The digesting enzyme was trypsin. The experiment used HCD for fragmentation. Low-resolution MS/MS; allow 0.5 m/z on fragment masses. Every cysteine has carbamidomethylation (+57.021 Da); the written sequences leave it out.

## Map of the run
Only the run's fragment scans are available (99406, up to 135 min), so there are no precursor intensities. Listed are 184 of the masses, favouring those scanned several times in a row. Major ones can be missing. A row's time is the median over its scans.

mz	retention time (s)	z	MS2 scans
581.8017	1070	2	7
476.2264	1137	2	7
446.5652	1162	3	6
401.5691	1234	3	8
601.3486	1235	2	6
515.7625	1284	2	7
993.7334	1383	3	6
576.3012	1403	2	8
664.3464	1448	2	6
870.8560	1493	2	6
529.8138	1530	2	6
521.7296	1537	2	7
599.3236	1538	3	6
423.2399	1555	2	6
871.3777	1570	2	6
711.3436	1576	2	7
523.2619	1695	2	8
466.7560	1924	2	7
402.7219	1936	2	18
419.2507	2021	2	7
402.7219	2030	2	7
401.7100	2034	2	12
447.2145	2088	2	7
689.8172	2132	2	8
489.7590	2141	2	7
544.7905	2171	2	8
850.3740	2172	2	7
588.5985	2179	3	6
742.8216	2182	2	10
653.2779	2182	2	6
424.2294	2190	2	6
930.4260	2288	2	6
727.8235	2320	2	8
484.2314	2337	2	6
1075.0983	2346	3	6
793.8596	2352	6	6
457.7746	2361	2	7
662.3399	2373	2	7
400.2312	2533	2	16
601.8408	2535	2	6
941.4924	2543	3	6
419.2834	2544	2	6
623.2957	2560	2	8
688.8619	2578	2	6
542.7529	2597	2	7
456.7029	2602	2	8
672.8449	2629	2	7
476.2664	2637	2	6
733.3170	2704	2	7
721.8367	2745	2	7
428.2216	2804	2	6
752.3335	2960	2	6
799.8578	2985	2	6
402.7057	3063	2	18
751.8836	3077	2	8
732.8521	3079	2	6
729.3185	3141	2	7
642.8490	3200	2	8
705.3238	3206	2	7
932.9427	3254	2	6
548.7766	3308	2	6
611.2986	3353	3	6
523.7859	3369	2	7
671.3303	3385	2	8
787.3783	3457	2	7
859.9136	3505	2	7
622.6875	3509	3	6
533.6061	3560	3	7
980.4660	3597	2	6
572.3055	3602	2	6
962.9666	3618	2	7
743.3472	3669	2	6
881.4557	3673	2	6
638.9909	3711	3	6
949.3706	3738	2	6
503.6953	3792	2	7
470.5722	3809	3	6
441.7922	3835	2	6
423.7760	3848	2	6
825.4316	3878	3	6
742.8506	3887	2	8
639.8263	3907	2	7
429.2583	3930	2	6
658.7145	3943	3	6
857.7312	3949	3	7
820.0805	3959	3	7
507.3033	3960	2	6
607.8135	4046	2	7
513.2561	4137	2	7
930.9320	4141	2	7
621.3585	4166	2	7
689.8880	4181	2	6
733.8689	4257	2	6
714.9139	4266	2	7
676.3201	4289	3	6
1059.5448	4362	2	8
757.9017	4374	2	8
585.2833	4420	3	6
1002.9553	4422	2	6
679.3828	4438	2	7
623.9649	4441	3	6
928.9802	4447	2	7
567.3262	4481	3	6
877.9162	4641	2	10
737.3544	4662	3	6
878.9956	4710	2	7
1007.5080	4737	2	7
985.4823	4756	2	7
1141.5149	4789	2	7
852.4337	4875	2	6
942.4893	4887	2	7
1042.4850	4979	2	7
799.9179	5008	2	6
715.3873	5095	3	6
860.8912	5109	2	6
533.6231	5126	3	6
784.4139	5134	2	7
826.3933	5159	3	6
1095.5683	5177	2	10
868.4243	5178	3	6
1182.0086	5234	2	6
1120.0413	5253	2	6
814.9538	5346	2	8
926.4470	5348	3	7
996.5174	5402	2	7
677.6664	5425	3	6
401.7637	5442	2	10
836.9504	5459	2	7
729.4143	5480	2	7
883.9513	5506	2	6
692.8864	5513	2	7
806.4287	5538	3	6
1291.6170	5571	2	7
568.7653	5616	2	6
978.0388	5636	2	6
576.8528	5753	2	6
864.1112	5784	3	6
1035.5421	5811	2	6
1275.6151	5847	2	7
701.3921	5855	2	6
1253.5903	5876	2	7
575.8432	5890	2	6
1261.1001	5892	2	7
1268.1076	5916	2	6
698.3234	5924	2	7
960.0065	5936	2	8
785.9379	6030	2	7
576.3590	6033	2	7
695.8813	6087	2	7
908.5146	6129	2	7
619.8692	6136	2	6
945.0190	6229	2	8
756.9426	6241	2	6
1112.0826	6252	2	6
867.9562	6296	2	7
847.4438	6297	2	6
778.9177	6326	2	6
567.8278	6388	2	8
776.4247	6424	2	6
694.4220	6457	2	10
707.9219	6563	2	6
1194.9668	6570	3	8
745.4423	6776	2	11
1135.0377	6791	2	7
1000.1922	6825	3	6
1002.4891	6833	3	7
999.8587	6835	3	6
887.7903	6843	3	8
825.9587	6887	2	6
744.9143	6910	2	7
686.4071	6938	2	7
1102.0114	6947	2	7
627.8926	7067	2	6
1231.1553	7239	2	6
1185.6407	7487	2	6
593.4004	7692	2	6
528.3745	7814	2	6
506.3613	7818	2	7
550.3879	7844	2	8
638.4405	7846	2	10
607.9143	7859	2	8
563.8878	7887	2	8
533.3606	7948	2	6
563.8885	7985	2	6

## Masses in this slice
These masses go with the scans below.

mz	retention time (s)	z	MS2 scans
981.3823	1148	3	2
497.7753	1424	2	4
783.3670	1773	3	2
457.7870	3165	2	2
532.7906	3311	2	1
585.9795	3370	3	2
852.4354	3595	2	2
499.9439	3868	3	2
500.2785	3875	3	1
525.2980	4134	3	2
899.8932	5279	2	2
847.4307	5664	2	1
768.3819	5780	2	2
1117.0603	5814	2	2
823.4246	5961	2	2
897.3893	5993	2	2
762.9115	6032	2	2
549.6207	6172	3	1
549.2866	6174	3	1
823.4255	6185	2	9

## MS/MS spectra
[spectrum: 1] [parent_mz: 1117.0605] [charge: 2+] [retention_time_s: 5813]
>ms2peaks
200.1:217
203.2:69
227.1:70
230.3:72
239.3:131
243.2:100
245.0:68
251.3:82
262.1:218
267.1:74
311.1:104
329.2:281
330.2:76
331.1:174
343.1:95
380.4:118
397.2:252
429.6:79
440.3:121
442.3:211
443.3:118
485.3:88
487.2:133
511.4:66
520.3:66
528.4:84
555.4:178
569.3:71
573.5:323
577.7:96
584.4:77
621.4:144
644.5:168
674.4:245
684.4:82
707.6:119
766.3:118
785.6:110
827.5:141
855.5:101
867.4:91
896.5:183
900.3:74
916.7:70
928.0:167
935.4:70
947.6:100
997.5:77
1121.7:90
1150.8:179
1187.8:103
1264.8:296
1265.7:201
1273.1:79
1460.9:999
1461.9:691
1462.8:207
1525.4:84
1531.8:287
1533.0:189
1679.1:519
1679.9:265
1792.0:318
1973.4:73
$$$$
Candidates: {"EAQILFAPVDTEQFAPAETR": "90%"}
Assignments: 329.2 b3, 442.3 b4, 555.4 b5, 573.5 y5, 644.5 y6, 684.4 b6-H2O, 896.5 y16++, 1264.8 y11, 1265.7 y11 isotope, 1460.9 y13, 1461.9 y13 isotope, 1531.8 y14, 1533.0 y14 isotope, 1679.1 y15, 1679.9 y15 isotope, 1792.0 y16

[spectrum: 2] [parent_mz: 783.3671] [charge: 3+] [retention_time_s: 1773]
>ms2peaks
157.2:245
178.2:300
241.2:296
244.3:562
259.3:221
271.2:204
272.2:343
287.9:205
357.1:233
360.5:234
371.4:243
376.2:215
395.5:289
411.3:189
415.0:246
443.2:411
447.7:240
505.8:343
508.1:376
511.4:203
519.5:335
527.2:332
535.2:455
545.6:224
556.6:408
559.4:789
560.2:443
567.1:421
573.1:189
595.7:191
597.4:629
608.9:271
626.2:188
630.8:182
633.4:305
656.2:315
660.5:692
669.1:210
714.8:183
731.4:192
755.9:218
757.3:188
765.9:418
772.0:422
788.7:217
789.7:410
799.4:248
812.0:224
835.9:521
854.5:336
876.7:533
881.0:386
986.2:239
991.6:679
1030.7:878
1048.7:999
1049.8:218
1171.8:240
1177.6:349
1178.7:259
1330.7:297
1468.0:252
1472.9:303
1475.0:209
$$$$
Candidates: {"AQAKPTQETSEEGDSETSTVPR": "99%"}
Assignments: 157.2 y1-H2O, 271.2 b3, 272.2 y2, 371.4 y3, 395.5 y7++, 559.4 y5, 597.4 b6, 660.5 y6, 789.7 y7, 854.5 b8, 876.7 y16++ or y8, 991.6 y9, 1048.7 y10, 1049.8 y10 isotope, 1171.8 b11, 1177.6 y11, 1178.7 y11 isotope

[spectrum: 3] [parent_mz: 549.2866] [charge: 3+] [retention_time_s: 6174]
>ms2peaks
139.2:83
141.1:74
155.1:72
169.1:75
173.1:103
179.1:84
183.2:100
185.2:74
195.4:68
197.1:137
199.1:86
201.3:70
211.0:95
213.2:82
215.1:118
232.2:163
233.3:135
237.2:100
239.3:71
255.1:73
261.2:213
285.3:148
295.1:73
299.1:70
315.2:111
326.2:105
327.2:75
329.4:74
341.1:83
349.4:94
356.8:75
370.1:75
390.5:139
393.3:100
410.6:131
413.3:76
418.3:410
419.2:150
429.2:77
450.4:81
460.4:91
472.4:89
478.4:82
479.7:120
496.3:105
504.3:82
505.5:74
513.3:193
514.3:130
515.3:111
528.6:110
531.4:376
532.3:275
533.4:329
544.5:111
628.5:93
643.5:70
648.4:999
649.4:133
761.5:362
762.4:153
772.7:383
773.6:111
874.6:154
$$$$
Candidates: {"FLVSPVEILDDGEGR": "99%"}
Assignments: 232.2 y2, 261.2 b2, 418.3 y4, 419.2 y4 isotope, 533.4 y5, 544.5 b5, 648.4 y6, 649.4 y6 isotope, 761.5 y7, 762.4 y7 isotope, 772.7 b7, 773.6 b7 isotope, 874.6 y8

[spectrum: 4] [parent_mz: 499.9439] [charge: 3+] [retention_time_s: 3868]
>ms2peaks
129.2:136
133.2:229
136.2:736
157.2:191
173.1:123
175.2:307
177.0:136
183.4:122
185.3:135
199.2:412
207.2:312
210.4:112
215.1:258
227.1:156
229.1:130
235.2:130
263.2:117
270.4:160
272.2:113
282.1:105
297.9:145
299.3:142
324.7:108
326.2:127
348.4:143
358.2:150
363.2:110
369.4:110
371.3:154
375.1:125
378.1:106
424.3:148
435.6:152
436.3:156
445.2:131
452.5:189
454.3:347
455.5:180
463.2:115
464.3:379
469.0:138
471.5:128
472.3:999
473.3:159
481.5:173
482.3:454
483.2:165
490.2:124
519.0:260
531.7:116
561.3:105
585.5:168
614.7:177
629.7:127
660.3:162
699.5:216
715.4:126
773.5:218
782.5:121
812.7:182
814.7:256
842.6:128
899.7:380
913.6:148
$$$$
Candidates: {"YALNHSLNLPTVR": "99%"}
Assignments: 136.2 imm. Y, 157.2 y1-H2O, 175.2 y1, 207.2 a2, 235.2 b2, 472.3 y4, 473.3 y4 isotope, 519.0 y9++, 585.5 y5, 699.5 y6, 812.7 y7, 899.7 y8, 913.6 b8

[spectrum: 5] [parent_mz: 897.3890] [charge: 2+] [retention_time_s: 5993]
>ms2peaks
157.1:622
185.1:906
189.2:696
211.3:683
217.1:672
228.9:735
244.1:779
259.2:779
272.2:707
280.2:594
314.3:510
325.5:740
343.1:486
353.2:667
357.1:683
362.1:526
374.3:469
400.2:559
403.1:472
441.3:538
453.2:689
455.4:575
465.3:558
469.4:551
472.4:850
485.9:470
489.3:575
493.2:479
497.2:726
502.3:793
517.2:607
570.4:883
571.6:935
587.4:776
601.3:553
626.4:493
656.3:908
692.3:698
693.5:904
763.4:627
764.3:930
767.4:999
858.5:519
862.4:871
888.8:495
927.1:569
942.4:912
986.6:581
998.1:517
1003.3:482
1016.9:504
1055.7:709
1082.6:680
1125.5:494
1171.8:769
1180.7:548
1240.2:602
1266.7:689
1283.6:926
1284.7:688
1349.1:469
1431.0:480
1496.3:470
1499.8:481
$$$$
Candidates: {"ALEMIDMHGGDLFSEE": "60%", "anything else": "40%"}
Assignments: 157.1 a2, 185.1 b2, 314.3 b3, 888.8 prec-H2O++, 1055.7 b10, 1283.6 b12, 1284.7 b12 isotope

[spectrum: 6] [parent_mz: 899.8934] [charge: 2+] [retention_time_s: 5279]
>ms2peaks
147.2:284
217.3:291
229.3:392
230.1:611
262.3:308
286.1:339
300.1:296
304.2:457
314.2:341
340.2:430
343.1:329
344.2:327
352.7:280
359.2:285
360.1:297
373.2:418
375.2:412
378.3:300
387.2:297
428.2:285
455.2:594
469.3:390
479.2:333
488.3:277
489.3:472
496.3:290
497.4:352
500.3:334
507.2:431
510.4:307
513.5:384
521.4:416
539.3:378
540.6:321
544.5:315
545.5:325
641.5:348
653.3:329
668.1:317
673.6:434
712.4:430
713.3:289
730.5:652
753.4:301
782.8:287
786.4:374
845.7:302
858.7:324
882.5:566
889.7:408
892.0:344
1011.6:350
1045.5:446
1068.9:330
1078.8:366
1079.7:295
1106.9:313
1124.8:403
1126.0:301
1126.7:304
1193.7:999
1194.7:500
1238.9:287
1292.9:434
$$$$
Candidates: {"M[+15.9949]DDEVDELYEQIQR": "90%"}
Assignments: 360.1 b3-H2O, 378.3 b3, 489.3 b4-H2O, 507.2 b4, 544.5 y4, 673.6 y5, 1078.8 y8, 1079.7 y8 isotope, 1126.7 b9, 1193.7 y9, 1194.7 y9 isotope, 1292.9 y10

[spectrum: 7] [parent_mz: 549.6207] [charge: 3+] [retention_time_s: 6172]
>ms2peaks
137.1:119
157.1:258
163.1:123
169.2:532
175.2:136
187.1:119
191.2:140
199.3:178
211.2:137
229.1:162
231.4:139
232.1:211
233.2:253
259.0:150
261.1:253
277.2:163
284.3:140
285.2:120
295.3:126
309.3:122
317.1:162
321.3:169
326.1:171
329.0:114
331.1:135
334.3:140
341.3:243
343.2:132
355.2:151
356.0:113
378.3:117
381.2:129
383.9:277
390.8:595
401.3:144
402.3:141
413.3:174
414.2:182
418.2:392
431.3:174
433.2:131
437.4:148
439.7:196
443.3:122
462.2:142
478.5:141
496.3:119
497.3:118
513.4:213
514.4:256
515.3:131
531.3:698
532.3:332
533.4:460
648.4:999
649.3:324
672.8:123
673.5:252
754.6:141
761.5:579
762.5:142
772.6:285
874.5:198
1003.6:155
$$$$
Candidates: {"FLVSPVEILDDGEGR as its M+1 isotope": "99%"}
Assignments: 175.2 y1, 232.1 y2, 233.2 a2, 261.1 b2, 381.2 y7++, 401.3 y4-NH3, 418.2 y4, 443.3 b8++, 533.4 y5, 648.4 y6, 649.3 y6 isotope, 761.5 y7, 762.5 y7 isotope, 772.6 b7, 874.5 y8, 1003.6 y9

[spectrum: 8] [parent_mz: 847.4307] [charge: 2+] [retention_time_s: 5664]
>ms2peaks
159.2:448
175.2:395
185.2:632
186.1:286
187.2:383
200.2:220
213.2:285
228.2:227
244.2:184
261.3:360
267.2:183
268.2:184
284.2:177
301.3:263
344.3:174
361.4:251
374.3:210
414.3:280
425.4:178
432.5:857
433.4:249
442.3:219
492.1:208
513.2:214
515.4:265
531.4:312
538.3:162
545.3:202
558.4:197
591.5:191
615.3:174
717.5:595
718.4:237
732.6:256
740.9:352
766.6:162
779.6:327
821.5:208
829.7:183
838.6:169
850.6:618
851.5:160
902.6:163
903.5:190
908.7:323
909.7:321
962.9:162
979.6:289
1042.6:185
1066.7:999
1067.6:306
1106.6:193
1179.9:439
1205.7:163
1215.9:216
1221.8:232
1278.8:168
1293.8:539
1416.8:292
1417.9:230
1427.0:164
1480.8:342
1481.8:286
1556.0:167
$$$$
Candidates: {"TLWNLSEAQLAEYR": "99%"}
Assignments: 159.2 imm. W, 175.2 y1, 187.2 a2, 515.4 b4, 538.3 y4, 779.6 y6, 838.6 prec-H2O++, 850.6 y7, 851.5 y7 isotope, 979.6 y8, 1066.7 y9, 1067.6 y9 isotope, 1179.9 y10, 1293.8 y11

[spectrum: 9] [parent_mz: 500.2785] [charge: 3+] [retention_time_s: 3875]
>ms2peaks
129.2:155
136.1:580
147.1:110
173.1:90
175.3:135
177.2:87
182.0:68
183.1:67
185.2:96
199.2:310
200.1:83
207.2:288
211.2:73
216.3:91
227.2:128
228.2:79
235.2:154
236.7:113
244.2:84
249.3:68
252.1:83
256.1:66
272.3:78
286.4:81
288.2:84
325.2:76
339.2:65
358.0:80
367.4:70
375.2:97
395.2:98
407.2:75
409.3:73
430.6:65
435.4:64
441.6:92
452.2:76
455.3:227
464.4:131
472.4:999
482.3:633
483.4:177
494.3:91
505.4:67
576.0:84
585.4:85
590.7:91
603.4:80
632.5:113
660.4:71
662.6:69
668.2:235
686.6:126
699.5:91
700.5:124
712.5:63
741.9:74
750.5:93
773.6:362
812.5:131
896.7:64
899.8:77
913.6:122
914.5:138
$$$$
Candidates: {"YALNHSLNLPTVR as its M+1 isotope": "99%"}
Assignments: 136.1 imm. Y, 175.3 y1, 207.2 a2, 235.2 b2, 236.7 y4++, 375.2 y3, 441.6 y8-H2O++, 455.3 y4-NH3, 472.4 y4, 494.3 prec-H2O+++, 576.0 y10++, 585.4 y5, 632.5 y11++, 662.6 b12++, 668.2 y12++, 686.6 b6, 699.5 y6, 812.5 y7, 899.8 y8, 913.6 b8

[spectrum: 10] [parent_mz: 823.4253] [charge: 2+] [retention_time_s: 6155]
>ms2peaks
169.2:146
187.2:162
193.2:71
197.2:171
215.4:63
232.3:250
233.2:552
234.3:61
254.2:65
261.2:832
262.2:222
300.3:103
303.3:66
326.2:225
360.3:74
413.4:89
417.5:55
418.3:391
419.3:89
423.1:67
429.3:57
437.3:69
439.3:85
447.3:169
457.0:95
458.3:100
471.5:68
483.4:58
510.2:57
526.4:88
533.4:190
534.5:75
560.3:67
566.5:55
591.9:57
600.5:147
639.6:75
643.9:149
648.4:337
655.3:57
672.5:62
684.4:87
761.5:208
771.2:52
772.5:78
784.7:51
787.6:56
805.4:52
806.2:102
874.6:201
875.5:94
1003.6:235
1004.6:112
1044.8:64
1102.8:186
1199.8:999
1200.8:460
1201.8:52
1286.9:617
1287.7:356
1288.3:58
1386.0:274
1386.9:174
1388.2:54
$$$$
The same neutral mass as scan 3, in a different charge state and at about the same time. Recurring here: that scan's b2, b7, y2, y4, y5, y6, y7 and y8.
Candidates: {"FLVSPVEILDDGEGR": "99%"}
Assignments: 215.4 y2-NH3, 232.3 y2, 233.2 a2, 261.2 b2, 360.3 b3, 418.3 y4, 429.3 b4-H2O, 447.3 b4, 526.4 b5-H2O, 533.4 y5, 534.5 y5 isotope, 600.5 y11++, 643.9 y12++ or b6, 648.4 y6, 761.5 y7, 772.5 b7, 874.6 y8, 875.5 y8 isotope, 1003.6 y9, 1004.6 y9 isotope, 1102.8 y10, 1199.8 y11, 1200.8 y11 isotope, 1286.9 y12, 1386.0 y13, 1386.9 y13 isotope

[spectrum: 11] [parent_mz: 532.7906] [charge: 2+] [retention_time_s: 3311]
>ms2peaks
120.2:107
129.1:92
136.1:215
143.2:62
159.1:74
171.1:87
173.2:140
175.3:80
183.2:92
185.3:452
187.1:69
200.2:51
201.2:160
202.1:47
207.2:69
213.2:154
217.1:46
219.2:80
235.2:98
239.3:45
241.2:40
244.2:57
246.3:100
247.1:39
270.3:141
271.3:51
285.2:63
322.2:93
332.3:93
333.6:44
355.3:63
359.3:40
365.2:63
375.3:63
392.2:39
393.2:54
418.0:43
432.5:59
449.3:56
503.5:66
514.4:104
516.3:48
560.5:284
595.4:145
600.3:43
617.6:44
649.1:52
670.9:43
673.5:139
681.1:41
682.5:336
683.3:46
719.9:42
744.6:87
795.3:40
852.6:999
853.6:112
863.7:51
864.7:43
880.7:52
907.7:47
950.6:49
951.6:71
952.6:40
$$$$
Candidates: {"LVGLSGYEAR": "99%"}
Assignments: 136.1 imm. Y, 175.3 y1, 185.3 a2, 213.2 b2, 246.3 y2, 270.3 b3, 355.3 a4, 375.3 y3, 595.4 y5, 682.5 y6, 852.6 y8, 853.6 y8 isotope, 951.6 y9, 952.6 y9 isotope

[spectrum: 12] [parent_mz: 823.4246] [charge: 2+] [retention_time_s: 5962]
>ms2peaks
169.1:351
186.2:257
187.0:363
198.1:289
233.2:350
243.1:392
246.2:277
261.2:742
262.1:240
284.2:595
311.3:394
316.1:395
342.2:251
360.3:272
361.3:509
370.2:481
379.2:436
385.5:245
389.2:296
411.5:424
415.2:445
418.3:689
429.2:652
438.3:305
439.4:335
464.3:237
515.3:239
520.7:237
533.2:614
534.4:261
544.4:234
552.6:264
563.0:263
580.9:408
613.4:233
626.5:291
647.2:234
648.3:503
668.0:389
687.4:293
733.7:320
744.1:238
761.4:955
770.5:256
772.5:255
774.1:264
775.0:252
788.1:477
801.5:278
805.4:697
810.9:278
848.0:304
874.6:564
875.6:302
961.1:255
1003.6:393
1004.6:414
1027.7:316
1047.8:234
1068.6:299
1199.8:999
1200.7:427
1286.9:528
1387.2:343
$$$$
Same precursor as scan 10, but 3 min earlier. Shared peaks include that scan's y4, y5, y6, y7, y8, y9, y11 and y12.
Candidates: {"FLVSPVEILDDGEGR": "99%"}
Assignments: 233.2 a2, 261.2 b2, 342.2 b3-H2O, 360.3 b3, 361.3 y3, 418.3 y4, 515.3 y5-H2O, 533.2 y5, 534.4 y5 isotope, 544.4 b5, 648.3 y6, 761.4 y7, 772.5 b7, 874.6 y8, 875.6 y8 isotope, 1003.6 y9, 1199.8 y11, 1200.7 y11 isotope, 1286.9 y12

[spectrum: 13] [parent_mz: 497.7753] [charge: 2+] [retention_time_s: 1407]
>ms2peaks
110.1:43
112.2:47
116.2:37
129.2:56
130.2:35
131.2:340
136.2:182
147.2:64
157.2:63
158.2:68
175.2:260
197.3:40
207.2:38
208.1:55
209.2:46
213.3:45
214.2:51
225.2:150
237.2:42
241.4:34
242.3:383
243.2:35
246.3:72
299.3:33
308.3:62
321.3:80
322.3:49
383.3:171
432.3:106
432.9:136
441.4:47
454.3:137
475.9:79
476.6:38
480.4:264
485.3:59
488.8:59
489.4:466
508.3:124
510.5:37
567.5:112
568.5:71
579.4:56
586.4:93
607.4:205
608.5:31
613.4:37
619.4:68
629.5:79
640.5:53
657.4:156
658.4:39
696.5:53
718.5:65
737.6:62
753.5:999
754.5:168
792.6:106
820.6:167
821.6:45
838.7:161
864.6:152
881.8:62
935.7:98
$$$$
Candidates: {"RTNLTAYR": "90%"}
Assignments: 129.2 a1, 136.2 imm. Y, 157.2 y1-H2O, 158.2 y1-NH3, 175.2 y1, 241.4 b2-NH3, 321.3 y2-NH3, 485.3 b4, 510.5 y4, 586.4 b5, 629.5 a6, 640.5 b6-NH3, 657.4 b6, 658.4 b6 isotope, 737.6 y6, 792.6 a7, 820.6 b7, 838.7 y7

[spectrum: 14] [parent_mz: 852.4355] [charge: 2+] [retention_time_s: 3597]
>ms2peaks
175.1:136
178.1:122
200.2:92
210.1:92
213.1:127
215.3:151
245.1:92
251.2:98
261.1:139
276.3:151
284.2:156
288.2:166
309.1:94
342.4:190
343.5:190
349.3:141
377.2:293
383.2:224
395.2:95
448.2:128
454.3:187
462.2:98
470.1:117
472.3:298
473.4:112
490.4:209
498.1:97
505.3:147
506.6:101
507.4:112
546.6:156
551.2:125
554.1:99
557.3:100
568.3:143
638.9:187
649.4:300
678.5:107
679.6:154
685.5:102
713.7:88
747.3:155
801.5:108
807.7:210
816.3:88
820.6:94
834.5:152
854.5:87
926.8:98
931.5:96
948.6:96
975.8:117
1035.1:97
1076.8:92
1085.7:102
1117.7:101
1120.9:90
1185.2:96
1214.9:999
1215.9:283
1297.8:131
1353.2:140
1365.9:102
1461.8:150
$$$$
Candidates: {"ITGAM[+15.9949]PEGATATDLALR": "99%"}
Assignments: 175.1 y1, 215.3 b2, 288.2 y2, 342.4 y3-NH3, 462.2 a5, 472.3 b5-H2O or y4, 490.4 b5, 931.5 y9, 1117.7 y11 or b12, 1214.9 y12, 1215.9 y12 isotope

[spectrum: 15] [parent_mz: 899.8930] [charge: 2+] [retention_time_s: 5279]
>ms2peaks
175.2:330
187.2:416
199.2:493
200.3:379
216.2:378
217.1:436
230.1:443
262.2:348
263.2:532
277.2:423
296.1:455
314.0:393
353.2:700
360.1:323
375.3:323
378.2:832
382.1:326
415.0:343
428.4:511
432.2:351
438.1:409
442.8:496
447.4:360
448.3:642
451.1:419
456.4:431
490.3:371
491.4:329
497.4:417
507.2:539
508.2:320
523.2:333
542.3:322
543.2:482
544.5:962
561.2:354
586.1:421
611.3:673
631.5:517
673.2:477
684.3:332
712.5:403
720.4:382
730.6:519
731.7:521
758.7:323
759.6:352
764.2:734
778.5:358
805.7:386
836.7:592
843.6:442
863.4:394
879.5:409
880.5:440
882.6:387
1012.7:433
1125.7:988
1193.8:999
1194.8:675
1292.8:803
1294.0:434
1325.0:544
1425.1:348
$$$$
Same precursor as scan 6 and at about the same time. The peaks in common include that scan's b3, b4, y4, y9 and y10.
Candidates: {"M[+15.9949]DDEVDELYEQIQR": "99%"}
Assignments: 175.2 y1, 263.2 b2, 378.2 b3, 507.2 b4, 544.5 y4, 836.7 y6, 1193.8 y9, 1194.8 y9 isotope, 1292.8 y10, 1294.0 y10 isotope

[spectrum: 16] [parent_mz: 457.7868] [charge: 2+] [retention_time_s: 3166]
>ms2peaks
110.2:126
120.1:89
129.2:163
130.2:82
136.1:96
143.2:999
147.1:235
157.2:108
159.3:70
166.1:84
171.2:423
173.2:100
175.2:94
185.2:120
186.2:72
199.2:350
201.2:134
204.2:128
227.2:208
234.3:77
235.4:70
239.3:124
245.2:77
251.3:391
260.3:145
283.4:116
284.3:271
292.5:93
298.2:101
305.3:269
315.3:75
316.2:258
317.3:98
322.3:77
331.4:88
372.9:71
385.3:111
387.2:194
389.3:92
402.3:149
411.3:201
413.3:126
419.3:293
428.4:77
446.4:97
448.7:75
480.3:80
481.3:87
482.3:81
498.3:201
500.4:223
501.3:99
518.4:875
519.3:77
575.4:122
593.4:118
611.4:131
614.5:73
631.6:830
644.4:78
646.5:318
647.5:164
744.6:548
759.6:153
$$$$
Candidates: {"GLLIVNTGK": "99%"}
Assignments: 143.2 a2, 147.1 y1, 171.2 b2, 204.2 y2, 284.3 b3, 305.3 y3, 372.9 y7++, 419.3 y4, 500.4 y5-H2O, 518.4 y5, 519.3 y5 isotope, 614.5 y6-NH3, 631.6 y6, 744.6 y7

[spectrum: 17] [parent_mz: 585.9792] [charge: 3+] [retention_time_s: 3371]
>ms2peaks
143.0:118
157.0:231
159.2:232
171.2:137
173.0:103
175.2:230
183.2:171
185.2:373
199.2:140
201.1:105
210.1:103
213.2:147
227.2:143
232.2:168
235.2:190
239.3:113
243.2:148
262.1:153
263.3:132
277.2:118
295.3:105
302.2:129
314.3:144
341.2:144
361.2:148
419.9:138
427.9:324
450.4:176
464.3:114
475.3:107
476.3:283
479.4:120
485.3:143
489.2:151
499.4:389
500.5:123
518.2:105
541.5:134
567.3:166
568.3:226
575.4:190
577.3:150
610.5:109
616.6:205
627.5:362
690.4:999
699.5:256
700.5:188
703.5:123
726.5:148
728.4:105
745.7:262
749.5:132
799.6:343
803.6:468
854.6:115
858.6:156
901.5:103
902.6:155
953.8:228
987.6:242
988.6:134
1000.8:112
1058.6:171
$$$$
Candidates: {"VGDKVQVQVIDVDEGR": "99%"}
Assignments: 175.2 y1, 232.2 y2, 314.3 b6++, 361.2 y3, 427.9 b8++, 476.3 y4, 499.4 b5, 500.5 b5 isotope, 575.4 y5, 627.5 b6, 690.4 y6, 726.5 b7, 803.6 y7, 854.6 b8, 902.6 y8

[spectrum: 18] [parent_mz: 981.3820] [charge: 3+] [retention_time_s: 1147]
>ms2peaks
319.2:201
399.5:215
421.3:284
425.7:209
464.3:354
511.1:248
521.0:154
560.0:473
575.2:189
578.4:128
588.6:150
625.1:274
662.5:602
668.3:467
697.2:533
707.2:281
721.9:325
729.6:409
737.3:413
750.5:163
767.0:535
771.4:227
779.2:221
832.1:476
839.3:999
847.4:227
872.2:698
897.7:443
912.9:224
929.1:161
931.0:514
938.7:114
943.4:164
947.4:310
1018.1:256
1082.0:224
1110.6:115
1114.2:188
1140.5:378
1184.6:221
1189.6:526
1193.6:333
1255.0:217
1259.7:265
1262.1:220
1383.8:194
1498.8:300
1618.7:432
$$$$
Candidates: not identified

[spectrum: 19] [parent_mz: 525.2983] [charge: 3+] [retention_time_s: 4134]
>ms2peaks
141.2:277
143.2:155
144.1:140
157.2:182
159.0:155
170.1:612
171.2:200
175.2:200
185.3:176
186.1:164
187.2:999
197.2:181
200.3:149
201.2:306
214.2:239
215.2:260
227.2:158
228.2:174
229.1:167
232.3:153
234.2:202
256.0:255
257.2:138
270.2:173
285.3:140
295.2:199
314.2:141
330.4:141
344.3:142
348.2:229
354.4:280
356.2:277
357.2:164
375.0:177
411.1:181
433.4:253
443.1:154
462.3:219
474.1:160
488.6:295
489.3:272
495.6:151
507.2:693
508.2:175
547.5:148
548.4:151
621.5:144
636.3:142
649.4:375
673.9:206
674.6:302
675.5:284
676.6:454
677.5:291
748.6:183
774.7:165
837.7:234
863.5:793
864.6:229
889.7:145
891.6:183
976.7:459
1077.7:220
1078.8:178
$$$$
Candidates: {"GGLGVITLDVTDKTGK": "99%"}
Assignments: 187.2 y2-NH3, 200.3 a3, 228.2 b3, 285.3 b4, 356.2 b8++, 375.0 y7++, 433.4 y4, 548.4 y5, 649.4 y6, 673.9 y13++, 748.6 y7, 863.5 y8, 864.6 y8 isotope, 976.7 y9, 1077.7 y10, 1078.8 y10 isotope

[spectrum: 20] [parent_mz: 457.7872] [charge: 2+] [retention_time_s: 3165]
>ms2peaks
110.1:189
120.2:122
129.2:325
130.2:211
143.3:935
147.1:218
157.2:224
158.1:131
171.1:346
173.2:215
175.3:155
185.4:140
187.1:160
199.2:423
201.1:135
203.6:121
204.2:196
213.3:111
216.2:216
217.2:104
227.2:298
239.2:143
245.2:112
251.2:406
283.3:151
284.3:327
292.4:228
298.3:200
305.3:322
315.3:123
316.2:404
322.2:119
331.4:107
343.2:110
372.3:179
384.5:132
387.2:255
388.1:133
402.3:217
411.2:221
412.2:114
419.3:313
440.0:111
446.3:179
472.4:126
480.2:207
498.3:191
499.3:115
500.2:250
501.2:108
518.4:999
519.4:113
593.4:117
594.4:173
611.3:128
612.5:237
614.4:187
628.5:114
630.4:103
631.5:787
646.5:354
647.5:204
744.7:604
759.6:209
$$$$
The same precursor as scan 16 and at about the same time. The peaks in common include scan 16's b3, y1, y2, y3, y4, y5, y6 and y7.
Candidates: {"GLLIVNTGK": "99%"}
Assignments: 129.2 y1-H2O, 143.3 a2, 147.1 y1, 171.1 b2, 204.2 y2, 284.3 b3, 305.3 y3, 316.2 y6++, 419.3 y4, 518.4 y5, 519.4 y5 isotope, 593.4 b6-NH3, 631.5 y6, 744.7 y7

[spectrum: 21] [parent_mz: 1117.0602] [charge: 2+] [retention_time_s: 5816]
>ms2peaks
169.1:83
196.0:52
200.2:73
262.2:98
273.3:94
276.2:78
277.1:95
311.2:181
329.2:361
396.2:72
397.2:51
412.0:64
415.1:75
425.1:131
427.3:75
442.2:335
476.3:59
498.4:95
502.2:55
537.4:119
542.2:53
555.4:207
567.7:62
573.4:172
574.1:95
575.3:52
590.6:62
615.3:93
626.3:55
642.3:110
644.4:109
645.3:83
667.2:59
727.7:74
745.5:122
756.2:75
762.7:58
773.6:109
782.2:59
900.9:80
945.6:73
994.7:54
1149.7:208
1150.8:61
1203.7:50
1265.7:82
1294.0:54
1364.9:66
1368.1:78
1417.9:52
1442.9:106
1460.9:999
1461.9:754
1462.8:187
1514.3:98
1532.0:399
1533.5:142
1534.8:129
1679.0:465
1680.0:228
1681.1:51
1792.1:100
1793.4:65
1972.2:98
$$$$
Same precursor as scan 1 and at about the same time. Recurring here: scan 1's b4, b5, y5, y6, y13, y14, y15 and y16.
Candidates: {"EAQILFAPVDTEQFAPAETR": "99%"}
Assignments: 276.2 y2, 311.2 b3-H2O, 329.2 b3, 425.1 b4-NH3, 442.2 b4, 476.3 y4, 537.4 b5-H2O, 555.4 b5, 573.4 y5, 644.4 y6, 745.5 a7, 773.6 b7, 1149.7 y10, 1150.8 y10 isotope, 1442.9 b13, 1460.9 y13, 1461.9 y13 isotope, 1532.0 y14, 1679.0 y15, 1680.0 y15 isotope, 1792.1 y16

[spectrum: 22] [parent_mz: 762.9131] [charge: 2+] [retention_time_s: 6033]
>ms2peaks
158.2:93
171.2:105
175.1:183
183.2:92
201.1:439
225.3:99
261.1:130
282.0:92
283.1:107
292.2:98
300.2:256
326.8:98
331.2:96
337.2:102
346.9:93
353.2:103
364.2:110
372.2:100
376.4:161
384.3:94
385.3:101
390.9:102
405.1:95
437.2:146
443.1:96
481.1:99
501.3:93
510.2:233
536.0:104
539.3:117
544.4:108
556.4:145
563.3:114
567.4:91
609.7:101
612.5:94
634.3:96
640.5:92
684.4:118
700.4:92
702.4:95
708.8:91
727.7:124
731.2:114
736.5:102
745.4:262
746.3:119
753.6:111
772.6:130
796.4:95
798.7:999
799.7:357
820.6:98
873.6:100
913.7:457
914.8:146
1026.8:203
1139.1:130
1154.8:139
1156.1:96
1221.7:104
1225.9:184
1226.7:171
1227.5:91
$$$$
Candidates: {"EAVAQLDPLLNWR": "99%"}
Assignments: 158.2 y1-NH3, 175.1 y1, 183.2 b2-H2O, 201.1 b2, 300.2 b3, 353.2 b4-H2O, 612.5 b6, 727.7 b7, 798.7 y6, 799.7 y6 isotope, 913.7 y7, 914.8 y7 isotope, 1026.8 y8, 1154.8 y9, 1225.9 y10, 1226.7 y10 isotope

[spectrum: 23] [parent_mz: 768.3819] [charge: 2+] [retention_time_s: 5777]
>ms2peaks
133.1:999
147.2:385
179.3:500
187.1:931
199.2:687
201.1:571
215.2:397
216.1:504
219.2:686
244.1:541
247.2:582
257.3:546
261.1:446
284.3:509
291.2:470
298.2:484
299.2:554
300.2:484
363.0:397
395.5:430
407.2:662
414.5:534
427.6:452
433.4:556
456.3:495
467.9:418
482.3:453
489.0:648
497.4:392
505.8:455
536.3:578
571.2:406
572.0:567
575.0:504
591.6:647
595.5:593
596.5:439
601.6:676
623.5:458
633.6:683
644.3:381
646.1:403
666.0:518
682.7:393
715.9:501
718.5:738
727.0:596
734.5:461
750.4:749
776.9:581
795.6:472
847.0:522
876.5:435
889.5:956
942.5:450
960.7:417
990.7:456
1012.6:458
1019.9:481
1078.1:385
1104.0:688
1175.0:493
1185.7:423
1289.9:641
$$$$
Candidates: {"FVDALTYMGYTVR": "90%"}
Assignments: 219.2 a2, 247.2 b2, 433.4 b4, 595.5 y5, 889.5 y7, 990.7 y8, 1104.0 y9, 1175.0 y10, 1289.9 y11

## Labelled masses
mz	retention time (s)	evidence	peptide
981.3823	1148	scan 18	unlabelled
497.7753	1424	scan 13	RTNLTAYR
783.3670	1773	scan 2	AQAKPTQETSEEGDSETSTVPR
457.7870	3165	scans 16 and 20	GLLIVNTGK
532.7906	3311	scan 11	LVGLSGYEAR
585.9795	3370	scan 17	VGDKVQVQVIDVDEGR
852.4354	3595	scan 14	ITGAM[+15.9949]PEGATATDLALR
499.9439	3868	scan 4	YALNHSLNLPTVR
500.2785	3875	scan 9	YALNHSLNLPTVR as its M+1 isotope
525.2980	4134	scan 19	GGLGVITLDVTDKTGK
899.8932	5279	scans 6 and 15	M[+15.9949]DDEVDELYEQIQR
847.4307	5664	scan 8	TLWNLSEAQLAEYR
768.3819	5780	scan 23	FVDALTYMGYTVR
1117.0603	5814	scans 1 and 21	EAQILFAPVDTEQFAPAETR
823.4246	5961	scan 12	FLVSPVEILDDGEGR
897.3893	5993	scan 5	ALEMIDMHGGDLFSEE (uncertain)
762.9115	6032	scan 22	EAVAQLDPLLNWR
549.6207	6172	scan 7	FLVSPVEILDDGEGR as its M+1 isotope
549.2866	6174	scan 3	FLVSPVEILDDGEGR
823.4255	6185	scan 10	FLVSPVEILDDGEGR